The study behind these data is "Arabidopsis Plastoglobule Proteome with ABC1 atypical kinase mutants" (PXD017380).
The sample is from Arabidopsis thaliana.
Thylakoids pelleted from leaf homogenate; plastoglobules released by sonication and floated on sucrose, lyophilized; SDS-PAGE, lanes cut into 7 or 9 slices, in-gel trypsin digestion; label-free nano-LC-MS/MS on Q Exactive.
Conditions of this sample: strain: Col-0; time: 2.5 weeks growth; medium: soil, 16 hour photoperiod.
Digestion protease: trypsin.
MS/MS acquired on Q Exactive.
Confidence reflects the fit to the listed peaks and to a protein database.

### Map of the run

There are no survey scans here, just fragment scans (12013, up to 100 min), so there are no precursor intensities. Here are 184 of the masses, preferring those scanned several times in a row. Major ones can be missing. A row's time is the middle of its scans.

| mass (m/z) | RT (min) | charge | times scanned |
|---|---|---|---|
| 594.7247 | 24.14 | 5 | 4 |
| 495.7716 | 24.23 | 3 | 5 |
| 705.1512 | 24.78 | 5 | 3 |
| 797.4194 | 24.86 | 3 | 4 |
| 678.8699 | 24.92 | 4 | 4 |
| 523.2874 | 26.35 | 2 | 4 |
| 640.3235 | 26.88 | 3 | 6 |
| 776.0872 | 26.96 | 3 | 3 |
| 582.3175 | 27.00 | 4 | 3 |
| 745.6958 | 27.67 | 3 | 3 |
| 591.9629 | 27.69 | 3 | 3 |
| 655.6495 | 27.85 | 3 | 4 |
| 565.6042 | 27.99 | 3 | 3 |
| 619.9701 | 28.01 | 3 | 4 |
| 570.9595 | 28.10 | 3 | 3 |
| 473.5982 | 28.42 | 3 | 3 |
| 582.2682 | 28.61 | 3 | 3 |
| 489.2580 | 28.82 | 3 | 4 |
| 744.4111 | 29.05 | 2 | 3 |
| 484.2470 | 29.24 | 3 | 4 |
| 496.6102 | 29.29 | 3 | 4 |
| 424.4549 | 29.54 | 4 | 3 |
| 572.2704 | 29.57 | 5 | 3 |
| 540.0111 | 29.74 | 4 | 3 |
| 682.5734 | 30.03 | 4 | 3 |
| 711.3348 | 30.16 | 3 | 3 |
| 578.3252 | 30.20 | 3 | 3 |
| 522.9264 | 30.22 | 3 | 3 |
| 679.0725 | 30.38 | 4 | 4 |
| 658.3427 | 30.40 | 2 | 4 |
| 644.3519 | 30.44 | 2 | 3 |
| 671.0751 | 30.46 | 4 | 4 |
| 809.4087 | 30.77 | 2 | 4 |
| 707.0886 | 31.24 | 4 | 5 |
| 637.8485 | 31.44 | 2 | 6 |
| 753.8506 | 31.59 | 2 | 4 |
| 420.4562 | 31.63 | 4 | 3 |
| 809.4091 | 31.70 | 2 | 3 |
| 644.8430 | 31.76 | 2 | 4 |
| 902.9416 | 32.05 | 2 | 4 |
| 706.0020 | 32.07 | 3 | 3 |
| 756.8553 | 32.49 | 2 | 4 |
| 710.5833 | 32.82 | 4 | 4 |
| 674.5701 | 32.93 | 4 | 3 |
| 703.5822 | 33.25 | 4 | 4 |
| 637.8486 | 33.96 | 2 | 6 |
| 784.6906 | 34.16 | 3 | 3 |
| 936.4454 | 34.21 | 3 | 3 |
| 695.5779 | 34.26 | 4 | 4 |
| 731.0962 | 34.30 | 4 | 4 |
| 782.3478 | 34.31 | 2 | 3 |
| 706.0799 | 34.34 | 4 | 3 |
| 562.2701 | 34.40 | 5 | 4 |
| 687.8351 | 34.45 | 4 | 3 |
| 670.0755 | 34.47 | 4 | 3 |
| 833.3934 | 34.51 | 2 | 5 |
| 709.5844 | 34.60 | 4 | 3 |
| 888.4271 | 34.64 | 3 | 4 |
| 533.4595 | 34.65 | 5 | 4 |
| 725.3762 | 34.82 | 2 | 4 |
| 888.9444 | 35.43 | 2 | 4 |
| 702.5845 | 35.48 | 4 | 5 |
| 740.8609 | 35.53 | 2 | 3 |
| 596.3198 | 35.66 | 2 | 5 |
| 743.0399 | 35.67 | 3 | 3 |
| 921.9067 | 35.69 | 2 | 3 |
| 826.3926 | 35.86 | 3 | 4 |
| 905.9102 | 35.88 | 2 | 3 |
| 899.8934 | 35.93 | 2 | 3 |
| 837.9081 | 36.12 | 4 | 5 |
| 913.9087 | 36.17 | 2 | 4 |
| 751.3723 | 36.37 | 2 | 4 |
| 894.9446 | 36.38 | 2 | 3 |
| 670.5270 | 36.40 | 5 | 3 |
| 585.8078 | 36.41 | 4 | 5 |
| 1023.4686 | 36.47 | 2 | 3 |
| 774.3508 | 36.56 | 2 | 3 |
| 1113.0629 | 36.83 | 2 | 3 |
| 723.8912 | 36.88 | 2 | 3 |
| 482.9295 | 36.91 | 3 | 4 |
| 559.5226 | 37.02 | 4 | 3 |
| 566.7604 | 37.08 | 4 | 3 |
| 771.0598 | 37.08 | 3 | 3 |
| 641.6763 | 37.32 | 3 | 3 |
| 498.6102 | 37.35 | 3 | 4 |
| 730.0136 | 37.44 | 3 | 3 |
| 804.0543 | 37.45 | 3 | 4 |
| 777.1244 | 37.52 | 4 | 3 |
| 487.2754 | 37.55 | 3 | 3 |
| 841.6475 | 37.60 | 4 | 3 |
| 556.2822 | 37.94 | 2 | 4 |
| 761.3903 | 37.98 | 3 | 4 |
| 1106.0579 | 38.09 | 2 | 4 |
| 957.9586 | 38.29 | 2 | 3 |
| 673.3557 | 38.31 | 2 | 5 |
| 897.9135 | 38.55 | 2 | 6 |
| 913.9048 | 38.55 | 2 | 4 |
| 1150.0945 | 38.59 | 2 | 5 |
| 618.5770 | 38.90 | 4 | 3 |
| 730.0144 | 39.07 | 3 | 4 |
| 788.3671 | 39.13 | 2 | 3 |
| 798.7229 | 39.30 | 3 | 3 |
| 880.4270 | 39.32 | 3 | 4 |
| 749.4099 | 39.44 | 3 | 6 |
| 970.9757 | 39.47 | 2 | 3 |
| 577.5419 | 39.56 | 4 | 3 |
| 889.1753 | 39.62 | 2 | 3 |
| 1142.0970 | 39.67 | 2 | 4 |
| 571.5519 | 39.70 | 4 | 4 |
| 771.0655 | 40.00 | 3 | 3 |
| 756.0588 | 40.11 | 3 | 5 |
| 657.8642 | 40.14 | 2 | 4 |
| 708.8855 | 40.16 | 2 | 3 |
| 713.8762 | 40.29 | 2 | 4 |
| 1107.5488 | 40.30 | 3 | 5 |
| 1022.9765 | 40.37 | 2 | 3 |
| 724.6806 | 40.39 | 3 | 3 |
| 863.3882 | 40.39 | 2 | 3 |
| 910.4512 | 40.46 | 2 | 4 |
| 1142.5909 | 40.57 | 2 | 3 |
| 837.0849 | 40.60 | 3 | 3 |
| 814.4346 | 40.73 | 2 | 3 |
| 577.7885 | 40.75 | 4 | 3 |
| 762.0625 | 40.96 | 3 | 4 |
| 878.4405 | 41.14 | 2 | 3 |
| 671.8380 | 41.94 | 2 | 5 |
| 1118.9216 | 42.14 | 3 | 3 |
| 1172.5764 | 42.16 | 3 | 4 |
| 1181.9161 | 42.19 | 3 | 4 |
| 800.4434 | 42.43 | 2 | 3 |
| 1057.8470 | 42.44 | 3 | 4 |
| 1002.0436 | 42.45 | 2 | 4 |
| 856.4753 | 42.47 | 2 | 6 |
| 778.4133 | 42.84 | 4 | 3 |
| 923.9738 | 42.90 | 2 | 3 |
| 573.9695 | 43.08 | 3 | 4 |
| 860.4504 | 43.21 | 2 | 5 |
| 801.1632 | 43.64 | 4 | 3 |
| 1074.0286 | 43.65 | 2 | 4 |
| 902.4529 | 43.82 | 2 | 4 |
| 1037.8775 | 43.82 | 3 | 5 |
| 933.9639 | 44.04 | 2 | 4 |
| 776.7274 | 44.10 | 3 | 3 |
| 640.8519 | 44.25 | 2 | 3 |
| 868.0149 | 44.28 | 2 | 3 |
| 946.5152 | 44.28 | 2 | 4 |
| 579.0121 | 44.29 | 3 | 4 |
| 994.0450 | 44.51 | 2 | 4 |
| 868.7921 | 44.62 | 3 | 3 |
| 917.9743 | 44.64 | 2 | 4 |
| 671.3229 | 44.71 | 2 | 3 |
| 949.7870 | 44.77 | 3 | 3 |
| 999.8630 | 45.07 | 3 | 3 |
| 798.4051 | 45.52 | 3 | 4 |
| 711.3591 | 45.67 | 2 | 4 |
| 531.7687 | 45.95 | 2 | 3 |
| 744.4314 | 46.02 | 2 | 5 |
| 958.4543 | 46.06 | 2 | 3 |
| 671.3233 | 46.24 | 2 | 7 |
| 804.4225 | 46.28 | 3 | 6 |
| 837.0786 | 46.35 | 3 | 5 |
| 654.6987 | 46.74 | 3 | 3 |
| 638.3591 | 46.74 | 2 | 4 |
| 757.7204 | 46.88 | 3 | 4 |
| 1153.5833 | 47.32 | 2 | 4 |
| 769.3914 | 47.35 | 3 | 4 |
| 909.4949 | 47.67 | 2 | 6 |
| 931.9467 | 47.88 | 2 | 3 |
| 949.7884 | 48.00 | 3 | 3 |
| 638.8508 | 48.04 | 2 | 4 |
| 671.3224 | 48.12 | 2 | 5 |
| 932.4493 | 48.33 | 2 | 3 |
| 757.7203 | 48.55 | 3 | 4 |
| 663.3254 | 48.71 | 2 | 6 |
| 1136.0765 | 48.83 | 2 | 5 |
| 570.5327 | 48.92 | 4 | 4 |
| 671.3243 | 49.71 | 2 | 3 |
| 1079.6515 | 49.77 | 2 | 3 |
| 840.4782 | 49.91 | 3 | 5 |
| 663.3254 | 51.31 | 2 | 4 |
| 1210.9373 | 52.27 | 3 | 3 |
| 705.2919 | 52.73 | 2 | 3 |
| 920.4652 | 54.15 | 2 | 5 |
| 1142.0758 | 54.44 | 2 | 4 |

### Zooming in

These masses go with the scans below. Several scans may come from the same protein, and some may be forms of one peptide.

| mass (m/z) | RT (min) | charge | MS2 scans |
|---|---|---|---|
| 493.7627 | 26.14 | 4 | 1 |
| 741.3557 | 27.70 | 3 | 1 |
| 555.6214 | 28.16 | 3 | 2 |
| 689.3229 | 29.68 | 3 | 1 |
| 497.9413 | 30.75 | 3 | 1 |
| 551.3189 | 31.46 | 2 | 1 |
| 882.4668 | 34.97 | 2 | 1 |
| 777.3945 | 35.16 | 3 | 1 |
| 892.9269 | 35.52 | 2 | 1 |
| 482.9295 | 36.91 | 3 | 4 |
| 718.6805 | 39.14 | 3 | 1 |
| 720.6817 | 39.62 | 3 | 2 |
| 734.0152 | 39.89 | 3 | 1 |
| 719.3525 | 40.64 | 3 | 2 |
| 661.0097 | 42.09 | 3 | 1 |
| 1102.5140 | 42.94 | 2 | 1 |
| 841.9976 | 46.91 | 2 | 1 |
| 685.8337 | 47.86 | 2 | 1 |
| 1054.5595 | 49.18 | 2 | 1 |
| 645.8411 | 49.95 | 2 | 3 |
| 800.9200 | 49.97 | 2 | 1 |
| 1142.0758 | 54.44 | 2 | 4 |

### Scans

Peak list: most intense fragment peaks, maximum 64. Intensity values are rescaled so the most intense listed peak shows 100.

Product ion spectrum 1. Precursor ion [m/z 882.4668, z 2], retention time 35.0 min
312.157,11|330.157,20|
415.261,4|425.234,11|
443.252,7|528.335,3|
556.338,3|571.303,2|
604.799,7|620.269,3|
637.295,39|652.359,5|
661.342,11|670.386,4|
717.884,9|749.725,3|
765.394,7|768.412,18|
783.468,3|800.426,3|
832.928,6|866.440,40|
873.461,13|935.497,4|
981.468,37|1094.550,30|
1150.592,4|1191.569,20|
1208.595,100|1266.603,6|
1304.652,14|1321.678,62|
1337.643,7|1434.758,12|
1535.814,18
ID: VETLLNLDTKPYSDR
Reliability: 99%
From: Glutamine synthetase, chloroplastic/mitochondrial (GLN2, Q43127)
Peaks accounted for: {"312.157": "b3-18", "425.234": "b4-18", "443.252": "b4", "556.338": "b5", "604.799": "y10^2+", "620.269": "y5-17", "637.295": "y5", "652.359": "b6-18", "661.342": "y11^2+", "670.386": "b6", "717.884": "y12^2+", "765.394": "y6", "768.412": "y13^2+", "783.468": "b7", "832.928": "y14^2+", "866.440": "y7", "873.461": "p-18^2+", "981.468": "y8", "1094.550": "y9", "1191.569": "y10-17", "1208.595": "y10", "1304.652": "y11-17", "1321.678": "y11", "1434.758": "y12", "1535.814": "y13"}

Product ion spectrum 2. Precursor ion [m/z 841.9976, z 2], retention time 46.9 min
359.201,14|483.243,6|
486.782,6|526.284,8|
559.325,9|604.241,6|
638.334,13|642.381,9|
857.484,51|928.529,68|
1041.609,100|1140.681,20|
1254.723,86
ID: TTLLNVLAGQLSLSPR
Reliability: 90%
From: ABC transporter G family member 7 (ABCG7, Q9ZU35)
Peaks accounted for: {"359.201": "y3", "526.284": "b5-17", "559.325": "y5", "642.381": "b6", "857.484": "y8", "928.529": "y9", "1041.609": "y10", "1140.681": "y11", "1254.723": "y12"}

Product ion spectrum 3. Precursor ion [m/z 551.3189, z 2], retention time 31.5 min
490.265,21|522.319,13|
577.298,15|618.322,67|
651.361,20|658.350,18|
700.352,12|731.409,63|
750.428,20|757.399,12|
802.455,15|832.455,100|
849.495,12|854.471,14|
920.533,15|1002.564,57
ID: VGLTIQESVR
Reliability: 99%
From: K(+) efflux antiporter 3, chloroplastic (KEA3, Q9M0Z3)
Peaks accounted for: {"490.265": "y4", "618.322": "y5", "731.409": "y6", "832.455": "y7", "1002.564": "y9"}

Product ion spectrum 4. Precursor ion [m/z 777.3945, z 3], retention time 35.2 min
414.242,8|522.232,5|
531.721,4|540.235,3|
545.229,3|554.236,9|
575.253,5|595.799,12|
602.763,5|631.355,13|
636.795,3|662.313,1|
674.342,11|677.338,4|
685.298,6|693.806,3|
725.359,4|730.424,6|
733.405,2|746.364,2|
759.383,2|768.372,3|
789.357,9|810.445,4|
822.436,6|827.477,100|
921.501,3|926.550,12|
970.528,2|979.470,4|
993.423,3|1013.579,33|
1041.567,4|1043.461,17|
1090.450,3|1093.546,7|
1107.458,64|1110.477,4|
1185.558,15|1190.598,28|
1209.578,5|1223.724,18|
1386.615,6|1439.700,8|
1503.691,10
ID: RGM[Oxidation]DVVDM[Oxidation]GNPLSVPVGGATLGR
Reliability: 99%
From: ATP synthase subunit beta, chloroplastic (atpB, P19366)
Peaks accounted for: {"414.242": "y9^2+", "545.229": "b10-18^2+", "554.236": "b10^2+", "575.253": "b5", "602.763": "b11^2+", "631.355": "y7", "674.342": "b6", "693.806": "b13-18^2+", "725.359": "y22^3+", "730.424": "y8", "789.357": "b7", "810.445": "y9-17", "827.477": "y9", "926.550": "y10", "993.423": "b9", "1013.579": "y11", "1043.461": "b10-64", "1090.450": "b10-17", "1107.458": "b10", "1223.724": "y13", "1386.615": "b13-18", "1439.700": "b14-64", "1503.691": "b14"}

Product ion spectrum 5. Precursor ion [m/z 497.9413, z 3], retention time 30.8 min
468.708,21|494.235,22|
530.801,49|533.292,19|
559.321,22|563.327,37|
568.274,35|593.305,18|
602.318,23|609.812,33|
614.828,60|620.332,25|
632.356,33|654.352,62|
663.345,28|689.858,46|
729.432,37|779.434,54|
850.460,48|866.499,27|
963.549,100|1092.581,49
ID: IASQELAFVKEEK
Reliability: 99%
From: Trans-Golgi network-localized SYP41-interacting protein 1 (TNO1, F4I9A2)
Peaks accounted for: {"533.292": "y4", "602.318": "y10-17^2+", "632.356": "y5", "654.352": "y11^2+", "689.858": "y12^2+", "779.434": "y6", "850.460": "y7", "963.549": "y8", "1092.581": "y9"}

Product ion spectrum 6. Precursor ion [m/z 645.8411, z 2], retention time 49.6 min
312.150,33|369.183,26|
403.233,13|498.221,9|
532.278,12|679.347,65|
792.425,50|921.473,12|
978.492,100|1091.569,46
ID: AQLGEIFELDR
Reliability: 99%
From: Photosystem II CP47 reaction center protein (psbB, P56777)
Peaks accounted for: {"403.233": "y3", "532.278": "y4", "679.347": "y5", "792.425": "y6", "921.473": "y7", "978.492": "y8", "1091.569": "y9"}

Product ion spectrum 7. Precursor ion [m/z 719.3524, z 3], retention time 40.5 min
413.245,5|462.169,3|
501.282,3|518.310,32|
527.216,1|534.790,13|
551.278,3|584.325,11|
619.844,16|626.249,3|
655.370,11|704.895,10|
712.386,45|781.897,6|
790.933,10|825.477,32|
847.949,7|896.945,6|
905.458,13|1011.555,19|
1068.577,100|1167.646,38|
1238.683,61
ID: AGSMDNGDGIAVGWLGHPVFR
Reliability: 99%
From: Photosystem II CP47 reaction center protein (psbB, P56777)
Peaks accounted for: {"413.245": "y7^2+", "462.169": "b5", "501.282": "y4-17", "518.310": "y4", "534.790": "y9^2+", "584.325": "y10^2+", "619.844": "y11^2+", "655.370": "y5", "704.895": "y13^2+", "712.386": "y6", "790.933": "y15^2+", "825.477": "y7", "847.949": "y16^2+", "896.945": "y17-17^2+", "905.458": "y17^2+", "1011.555": "y8", "1068.577": "y9", "1167.646": "y10", "1238.683": "y11"}

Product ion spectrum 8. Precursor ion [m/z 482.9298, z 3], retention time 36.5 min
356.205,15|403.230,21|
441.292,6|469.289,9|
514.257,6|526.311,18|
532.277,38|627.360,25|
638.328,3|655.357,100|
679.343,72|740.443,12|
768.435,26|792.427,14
Relative to scan 6, the neutral mass is about 156.10 Da heavier. Shared peaks include that scan's y3, y4, y5 and y6.
ID: RAQLGEIFELDR
Reliability: 99%
From: Photosystem II CP47 reaction center protein (psbB, P56777)
Peaks accounted for: {"356.205": "b3", "403.230": "y3", "441.292": "a4", "469.289": "b4", "526.311": "b5", "532.277": "y4", "627.360": "a6", "638.328": "b6-17", "655.357": "b6", "679.343": "y5", "740.443": "a7", "768.435": "b7", "792.427": "y6"}

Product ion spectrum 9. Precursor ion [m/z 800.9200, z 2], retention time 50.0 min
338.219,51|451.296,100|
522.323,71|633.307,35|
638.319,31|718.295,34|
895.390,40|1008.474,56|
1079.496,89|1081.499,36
ID: [Gln->pyro-Glu]-QLLLAAIDM[Oxidation]VDANSK
Reliability: 90%
From: 25S rRNA (cytosine-C(5))-methyltransferase NOP2A (NOP2A, Q9FG73)
Peaks accounted for: {"451.296": "b4", "522.323": "b5", "895.390": "y8", "1008.474": "y9", "1079.496": "y10"}

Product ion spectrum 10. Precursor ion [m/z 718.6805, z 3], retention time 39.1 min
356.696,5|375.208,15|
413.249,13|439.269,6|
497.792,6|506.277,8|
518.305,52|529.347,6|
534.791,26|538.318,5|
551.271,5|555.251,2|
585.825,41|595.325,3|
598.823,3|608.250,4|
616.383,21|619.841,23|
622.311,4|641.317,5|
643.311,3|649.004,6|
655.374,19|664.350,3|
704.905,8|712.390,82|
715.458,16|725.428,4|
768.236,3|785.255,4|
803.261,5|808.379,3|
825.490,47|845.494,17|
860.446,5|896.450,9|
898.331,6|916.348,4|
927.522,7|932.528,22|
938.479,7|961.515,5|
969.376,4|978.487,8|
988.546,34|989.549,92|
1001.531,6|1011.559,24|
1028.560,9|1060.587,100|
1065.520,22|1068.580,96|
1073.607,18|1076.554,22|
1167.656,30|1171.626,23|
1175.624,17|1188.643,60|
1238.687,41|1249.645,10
ID: AGSM[Oxidation]DNGD[Dehydrated]GIAVGWLGHPVFR
Reliability: 45%
Other candidates: AGSM[Oxidation]D[Dehydrated]NGDGIAVGWLGHPVFR - 45%
From: Photosystem II CP47 reaction center protein (psbB, P56777)
Peaks accounted for under the best match: {"356.696": "y6^2+", "506.277": "y8^2+", "518.305": "y4", "534.791": "y9^2+", "619.841": "y11^2+", "655.374": "y5", "704.905": "y13^2+", "712.390": "y6", "785.255": "b9-18", "803.261": "b9", "896.450": "y17^2+", "898.331": "b10-18", "916.348": "b10", "969.376": "b11-18", "1011.559": "y8", "1068.580": "y9", "1167.656": "y10", "1238.687": "y11"}

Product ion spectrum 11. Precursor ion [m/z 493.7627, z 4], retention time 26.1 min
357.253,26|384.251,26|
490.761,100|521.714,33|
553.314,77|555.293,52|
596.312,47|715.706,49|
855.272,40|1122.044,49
ID: LRPGEIDPNPEAKPARPD
Reliability: 60%
From: Cell division cycle 5-like protein (CDC5, P92948), if the peptide is right
Peaks accounted for: {"490.761": "y9^2+", "553.314": "b5", "555.293": "y5", "596.312": "y11^2+"}

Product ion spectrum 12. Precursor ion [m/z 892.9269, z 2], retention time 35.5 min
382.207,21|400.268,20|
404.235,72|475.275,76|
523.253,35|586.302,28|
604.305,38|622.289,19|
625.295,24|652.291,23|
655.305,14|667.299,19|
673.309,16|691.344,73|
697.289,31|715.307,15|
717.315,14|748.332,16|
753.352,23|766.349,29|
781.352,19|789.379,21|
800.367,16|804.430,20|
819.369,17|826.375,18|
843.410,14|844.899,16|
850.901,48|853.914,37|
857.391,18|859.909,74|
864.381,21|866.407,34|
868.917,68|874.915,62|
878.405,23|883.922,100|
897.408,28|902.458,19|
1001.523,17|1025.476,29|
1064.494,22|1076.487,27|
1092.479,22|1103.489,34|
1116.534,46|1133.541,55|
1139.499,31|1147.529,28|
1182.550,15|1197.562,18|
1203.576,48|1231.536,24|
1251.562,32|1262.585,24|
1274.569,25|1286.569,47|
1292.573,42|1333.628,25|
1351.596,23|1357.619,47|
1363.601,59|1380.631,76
ID: VSAGLAENQSLSEAWAK, carrying an aluminium ion in place of three protons (+23.958 Da) at an undetermined site
Reliability: 90%
From: Photosystem II CP47 reaction center protein (psbB, P56777)
Peaks accounted for: {"404.235": "y3", "475.275": "y4", "586.302": "y5-18", "604.305": "y5", "652.291": "b7", "691.344": "y6", "748.332": "b8-18", "766.349": "b8", "804.430": "y7", "843.410": "y16^2+", "883.922": "p-18^2+", "1001.523": "y9-18", "1076.487": "b11-18", "1116.534": "y10-17", "1133.541": "y10", "1286.569": "y11", "1292.573": "b13-18", "1357.619": "y12", "1363.601": "b14-18"}

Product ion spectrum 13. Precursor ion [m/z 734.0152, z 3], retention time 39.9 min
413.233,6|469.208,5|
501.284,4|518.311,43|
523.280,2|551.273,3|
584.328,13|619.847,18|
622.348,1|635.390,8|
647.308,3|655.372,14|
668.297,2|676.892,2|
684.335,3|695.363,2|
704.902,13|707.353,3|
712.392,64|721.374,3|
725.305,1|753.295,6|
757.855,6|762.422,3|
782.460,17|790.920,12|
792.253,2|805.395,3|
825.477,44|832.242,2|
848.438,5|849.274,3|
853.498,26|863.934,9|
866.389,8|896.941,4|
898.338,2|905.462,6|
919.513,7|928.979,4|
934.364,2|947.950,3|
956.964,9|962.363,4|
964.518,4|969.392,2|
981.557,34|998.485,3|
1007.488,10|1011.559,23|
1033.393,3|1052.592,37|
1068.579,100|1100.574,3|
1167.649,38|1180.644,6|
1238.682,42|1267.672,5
ID: AGS[Formyl]M[Oxidation]DNGDGIAVGWLGHPVFR
Reliability: 45%
Other candidates: [Formyl]-AGSM[Oxidation]DNGDGIAVGWLGHPVFR - 40%
From: Photosystem II CP47 reaction center protein (psbB, P56777)
Peaks accounted for under the best match: {"501.284": "y4-17", "518.311": "y4", "584.328": "y10^2+", "619.847": "y11^2+", "655.372": "y5", "695.363": "y6-17", "704.902": "y13^2+", "712.392": "y6", "762.422": "y14^2+", "790.920": "y15^2+", "792.253": "b8", "825.477": "y7", "832.242": "b9-17", "849.274": "b9", "896.941": "y17-17^2+", "905.462": "y17^2+", "934.364": "a10", "962.363": "b10", "969.392": "b11-64", "1011.559": "y8", "1033.393": "b11", "1068.579": "y9", "1167.649": "y10", "1238.682": "y11"}

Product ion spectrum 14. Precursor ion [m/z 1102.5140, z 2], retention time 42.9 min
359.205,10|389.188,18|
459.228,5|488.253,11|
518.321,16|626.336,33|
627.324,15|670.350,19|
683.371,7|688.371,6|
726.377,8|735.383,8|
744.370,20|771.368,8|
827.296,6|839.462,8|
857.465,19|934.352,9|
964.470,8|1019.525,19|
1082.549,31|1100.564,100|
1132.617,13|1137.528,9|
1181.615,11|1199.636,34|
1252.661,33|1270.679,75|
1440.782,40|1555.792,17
ID: unassigned

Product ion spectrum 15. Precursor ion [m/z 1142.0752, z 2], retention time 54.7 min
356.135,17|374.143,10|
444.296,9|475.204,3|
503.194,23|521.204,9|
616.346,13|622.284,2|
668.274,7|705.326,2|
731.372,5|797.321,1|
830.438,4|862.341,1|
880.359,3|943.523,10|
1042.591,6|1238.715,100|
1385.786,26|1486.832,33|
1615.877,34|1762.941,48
ID: [Formyl]-M[Oxidation]PTFFETFPVVLVDGDGIVR
Reliability: 60%
Other candidates: [Formyl]-MP[Oxidation]TFFETFPVVLVDGDGIVR - 20%; M[Oxidation]PT[Formyl]FFETFPVVLVDGDGIVR - 10%
From: Photosystem II CP47 reaction center protein (psbB, P56777)
Peaks accounted for under the best match: {"374.143": "b3", "444.296": "y4", "503.194": "b4-18", "521.204": "b4", "616.346": "y6", "668.274": "b5", "731.372": "y7", "797.321": "b6", "830.438": "y8", "880.359": "b7-18", "943.523": "y9", "1042.591": "y10", "1238.715": "y12", "1385.786": "y13", "1486.832": "y14", "1615.877": "y15", "1762.941": "y16"}

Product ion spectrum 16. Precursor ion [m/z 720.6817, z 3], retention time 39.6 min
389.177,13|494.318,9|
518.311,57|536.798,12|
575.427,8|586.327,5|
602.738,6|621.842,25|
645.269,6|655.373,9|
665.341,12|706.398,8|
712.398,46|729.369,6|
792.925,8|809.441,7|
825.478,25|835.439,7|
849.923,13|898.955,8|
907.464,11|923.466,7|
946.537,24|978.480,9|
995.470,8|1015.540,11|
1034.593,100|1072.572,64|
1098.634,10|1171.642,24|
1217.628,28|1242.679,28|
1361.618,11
Against scan 7, this peptide measures about 3.99 Da heavier. The peaks in common include that scan's y4, y5, y6 and y7. Moved by the same mass, divided by the ion's charge: scan 7's y8 to 1015.540, y9 to 1072.572, y10 to 1171.642, y10^2+ to 586.327, y11 to 1242.679.
ID: AGSMDNGDGIAVGW[Trp->Kynurenin]LGHPVFR
Reliability: 90%
From: Photosystem II CP47 reaction center protein (psbB, P56777)
Peaks accounted for: {"518.311": "y4", "536.798": "y9^2+", "586.327": "y10^2+", "621.842": "y11^2+", "655.373": "y5", "712.398": "y6", "792.925": "y15^2+", "825.478": "y7", "898.955": "y17-17^2+", "907.464": "y17^2+", "1015.540": "y8", "1072.572": "y9", "1171.642": "y10", "1242.679": "y11"}

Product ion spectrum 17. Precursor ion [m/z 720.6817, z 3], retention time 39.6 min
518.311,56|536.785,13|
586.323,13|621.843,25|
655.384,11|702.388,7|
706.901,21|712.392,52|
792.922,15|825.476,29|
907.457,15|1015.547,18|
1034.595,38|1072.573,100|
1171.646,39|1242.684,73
The same precursor as scan 16 and at about the same time. Shared peaks include that scan's y8, y9, y10, y10^2+, y11, y11^2+, y15^2+ and y17^2+.
ID: AGSMDNGDGIAVGW[Trp->Kynurenin]LGHPVFR
Reliability: 90%
From: Photosystem II CP47 reaction center protein (psbB, P56777)
Peaks accounted for: {"518.311": "y4", "586.323": "y10^2+", "621.843": "y11^2+", "706.901": "y13^2+", "712.392": "y6", "792.922": "y15^2+", "825.476": "y7", "907.457": "y17^2+", "1015.547": "y8", "1072.573": "y9", "1171.646": "y10", "1242.684": "y11"}

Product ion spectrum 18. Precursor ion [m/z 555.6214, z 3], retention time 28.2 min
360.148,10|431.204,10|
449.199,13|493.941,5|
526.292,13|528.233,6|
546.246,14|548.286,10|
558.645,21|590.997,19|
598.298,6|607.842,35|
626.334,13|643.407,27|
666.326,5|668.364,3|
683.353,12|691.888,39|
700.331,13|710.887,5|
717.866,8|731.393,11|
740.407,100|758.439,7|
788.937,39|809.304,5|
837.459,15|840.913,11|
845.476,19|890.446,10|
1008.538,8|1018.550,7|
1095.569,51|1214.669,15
ID: GELNGVSYSDPATVKK
Reliability: 90%
From: Photosystem II CP47 reaction center protein (psbB, P56777)
Peaks accounted for: {"548.286": "y10^2+", "626.334": "y12^2+", "643.407": "y6", "683.353": "y13^2+", "758.439": "y7", "845.476": "y8", "1008.538": "y9", "1095.569": "y10"}

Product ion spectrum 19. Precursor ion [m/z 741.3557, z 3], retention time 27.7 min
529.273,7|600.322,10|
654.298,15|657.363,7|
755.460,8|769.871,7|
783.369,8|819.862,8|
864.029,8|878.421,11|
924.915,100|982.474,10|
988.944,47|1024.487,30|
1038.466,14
ID: RAPAGFYDTADEDRPADQVK
Reliability: 90%
From: Cell division cycle 5-like protein (CDC5, P92948)
Peaks accounted for: {"529.273": "y9^2+", "600.322": "b6", "657.363": "y6", "878.421": "b8", "924.915": "b17^2+", "988.944": "b18^2+", "1024.487": "y19-18^2+", "1038.466": "b19^2+"}

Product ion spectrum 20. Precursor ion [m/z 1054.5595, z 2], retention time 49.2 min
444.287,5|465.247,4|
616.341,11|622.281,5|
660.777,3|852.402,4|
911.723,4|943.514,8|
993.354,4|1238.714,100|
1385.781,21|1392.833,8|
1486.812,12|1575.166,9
ID: PTFFETFPVVLVDGDGIVR
Reliability: 90%
From: Photosystem II CP47 reaction center protein (psbB, P56777)
Peaks accounted for: {"444.287": "y4", "616.341": "y6", "622.281": "b5", "852.402": "b7-18", "943.514": "y9", "1238.714": "y12", "1385.781": "y13", "1486.812": "y14"}

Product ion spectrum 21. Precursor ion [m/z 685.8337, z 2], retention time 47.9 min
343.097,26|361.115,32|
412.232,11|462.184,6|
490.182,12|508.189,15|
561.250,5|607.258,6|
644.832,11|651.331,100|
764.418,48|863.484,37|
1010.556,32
ID: [Formyl]-QGM[Oxidation]FVIPFMTR
Reliability: 40%
From: Photosystem II CP47 reaction center protein (psbB, P56777), if the peptide is right
Peaks accounted for: {"490.182": "b4-18", "508.189": "b4", "607.258": "b5", "651.331": "y5", "764.418": "y6", "863.484": "y7", "1010.556": "y8"}

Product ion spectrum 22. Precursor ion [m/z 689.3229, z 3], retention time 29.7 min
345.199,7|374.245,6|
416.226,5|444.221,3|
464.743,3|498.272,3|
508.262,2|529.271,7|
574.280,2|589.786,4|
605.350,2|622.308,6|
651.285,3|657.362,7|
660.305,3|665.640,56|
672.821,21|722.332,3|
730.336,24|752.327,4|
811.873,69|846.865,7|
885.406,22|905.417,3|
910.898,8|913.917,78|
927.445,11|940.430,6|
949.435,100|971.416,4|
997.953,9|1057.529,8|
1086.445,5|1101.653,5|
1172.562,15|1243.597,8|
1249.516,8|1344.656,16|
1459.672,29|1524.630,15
Against scan 19, the neutral mass is about 156.10 Da lighter. Recurring here: scan 19's y6 and y9^2+. Moved by the same mass, divided by the ion's charge: that scan's b6 to 444.221 (b5 here), b17^2+ to 846.865 (b16^2+ here), b18^2+ to 910.898 (b17^2+ here).
ID: APAGFYDTADEDRPADQVK
Reliability: 99%
From: Cell division cycle 5-like protein (CDC5, P92948)
Peaks accounted for: {"374.245": "y3", "444.221": "b5", "464.743": "y8^2+", "529.271": "y9^2+", "622.308": "y11^2+", "651.285": "internal-PAGFYD", "657.362": "y6", "665.640": "y18^3+", "672.821": "y12^2+", "730.336": "y13^2+", "811.873": "y14^2+", "846.865": "b16^2+", "885.406": "y15^2+", "905.417": "y16-17^2+", "910.898": "b17^2+", "913.917": "y16^2+", "940.430": "y17-18^2+", "949.435": "y17^2+", "997.953": "y18^2+", "1057.529": "y9", "1172.562": "y10", "1243.597": "y11", "1344.656": "y12", "1459.672": "y13"}

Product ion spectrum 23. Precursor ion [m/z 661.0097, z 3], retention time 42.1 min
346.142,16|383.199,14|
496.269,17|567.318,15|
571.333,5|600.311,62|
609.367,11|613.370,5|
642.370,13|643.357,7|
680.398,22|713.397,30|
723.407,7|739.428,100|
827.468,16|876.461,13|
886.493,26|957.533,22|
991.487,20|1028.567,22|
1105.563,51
ID: [Formyl]-IPEKLAFYDYIGNNPAK
Reliability: 80%
From: Photosystem II CP47 reaction center protein (psbB, P56777), if the peptide is right
Peaks accounted for: {"600.311": "y6", "609.367": "b5", "680.398": "b6", "713.397": "y7", "827.468": "b7", "876.461": "y8", "991.487": "y9", "1105.563": "b9"}

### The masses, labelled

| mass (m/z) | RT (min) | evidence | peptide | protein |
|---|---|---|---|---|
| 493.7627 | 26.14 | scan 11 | LRPGEIDPNPEAKPARPD (uncertain) | CDC5, if the peptide is right |
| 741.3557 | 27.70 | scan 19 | RAPAGFYDTADEDRPADQVK | CDC5 |
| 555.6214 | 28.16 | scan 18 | GELNGVSYSDPATVKK | psbB |
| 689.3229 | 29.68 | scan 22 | APAGFYDTADEDRPADQVK | CDC5 |
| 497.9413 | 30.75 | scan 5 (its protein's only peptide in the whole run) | IASQELAFVKEEK | TNO1 (rests on one peptide) |
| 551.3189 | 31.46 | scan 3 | VGLTIQESVR | KEA3 |
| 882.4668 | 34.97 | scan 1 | VETLLNLDTKPYSDR | GLN2 |
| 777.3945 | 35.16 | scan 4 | RGM[Oxidation]DVVDM[Oxidation]GNPLSVPVGGATLGR | atpB |
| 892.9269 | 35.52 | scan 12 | VSAGLAENQSLSEAWAK and an aluminium ion in place of three protons (+23.958 Da), position not fixed by the fragments | psbB |
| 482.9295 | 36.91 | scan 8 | RAQLGEIFELDR | psbB |
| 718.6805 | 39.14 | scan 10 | AGSM[Oxidation]DNGD[Dehydrated]GIAVGWLGHPVFR (site uncertain) | psbB |
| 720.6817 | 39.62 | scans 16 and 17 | AGSMDNGDGIAVGW[Trp->Kynurenin]LGHPVFR | psbB |
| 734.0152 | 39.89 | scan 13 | AGS[Formyl]M[Oxidation]DNGDGIAVGWLGHPVFR (site uncertain) | psbB |
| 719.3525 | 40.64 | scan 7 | AGSMDNGDGIAVGWLGHPVFR | psbB |
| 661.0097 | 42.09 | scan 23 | [Formyl]-IPEKLAFYDYIGNNPAK (uncertain) | psbB, if the peptide is right |
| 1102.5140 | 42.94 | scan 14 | unknown | - |
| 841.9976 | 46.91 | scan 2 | TTLLNVLAGQLSLSPR | ABCG7 |
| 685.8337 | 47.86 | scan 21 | [Formyl]-QGM[Oxidation]FVIPFMTR (only a guess) | psbB, if the peptide is right |
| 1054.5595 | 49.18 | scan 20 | PTFFETFPVVLVDGDGIVR | psbB |
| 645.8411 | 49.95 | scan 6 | AQLGEIFELDR | psbB |
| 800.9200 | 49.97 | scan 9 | [Gln->pyro-Glu]-QLLLAAIDM[Oxidation]VDANSK | NOP2A |
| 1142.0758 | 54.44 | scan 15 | [Formyl]-M[Oxidation]PTFFETFPVVLVDGDGIVR (site uncertain) | psbB |

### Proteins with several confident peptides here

- Scans 6, 7, 8, 10, 12, 13, 15, 16, 17, 18 and 20: 7 peptides of Photosystem II CP47 reaction center protein (psbB, P56777). These scans cover residues 288-304, 327-347, 359-378, 404-419 and 423-434 of its 508 residues. Scans 21 and 23 may belong here too.
- Scans 19 and 22: 2 peptides of Cell division cycle 5-like protein (CDC5, P92948). These scans cover residues 218-237 of its 844 residues. Scan 11 may belong here too.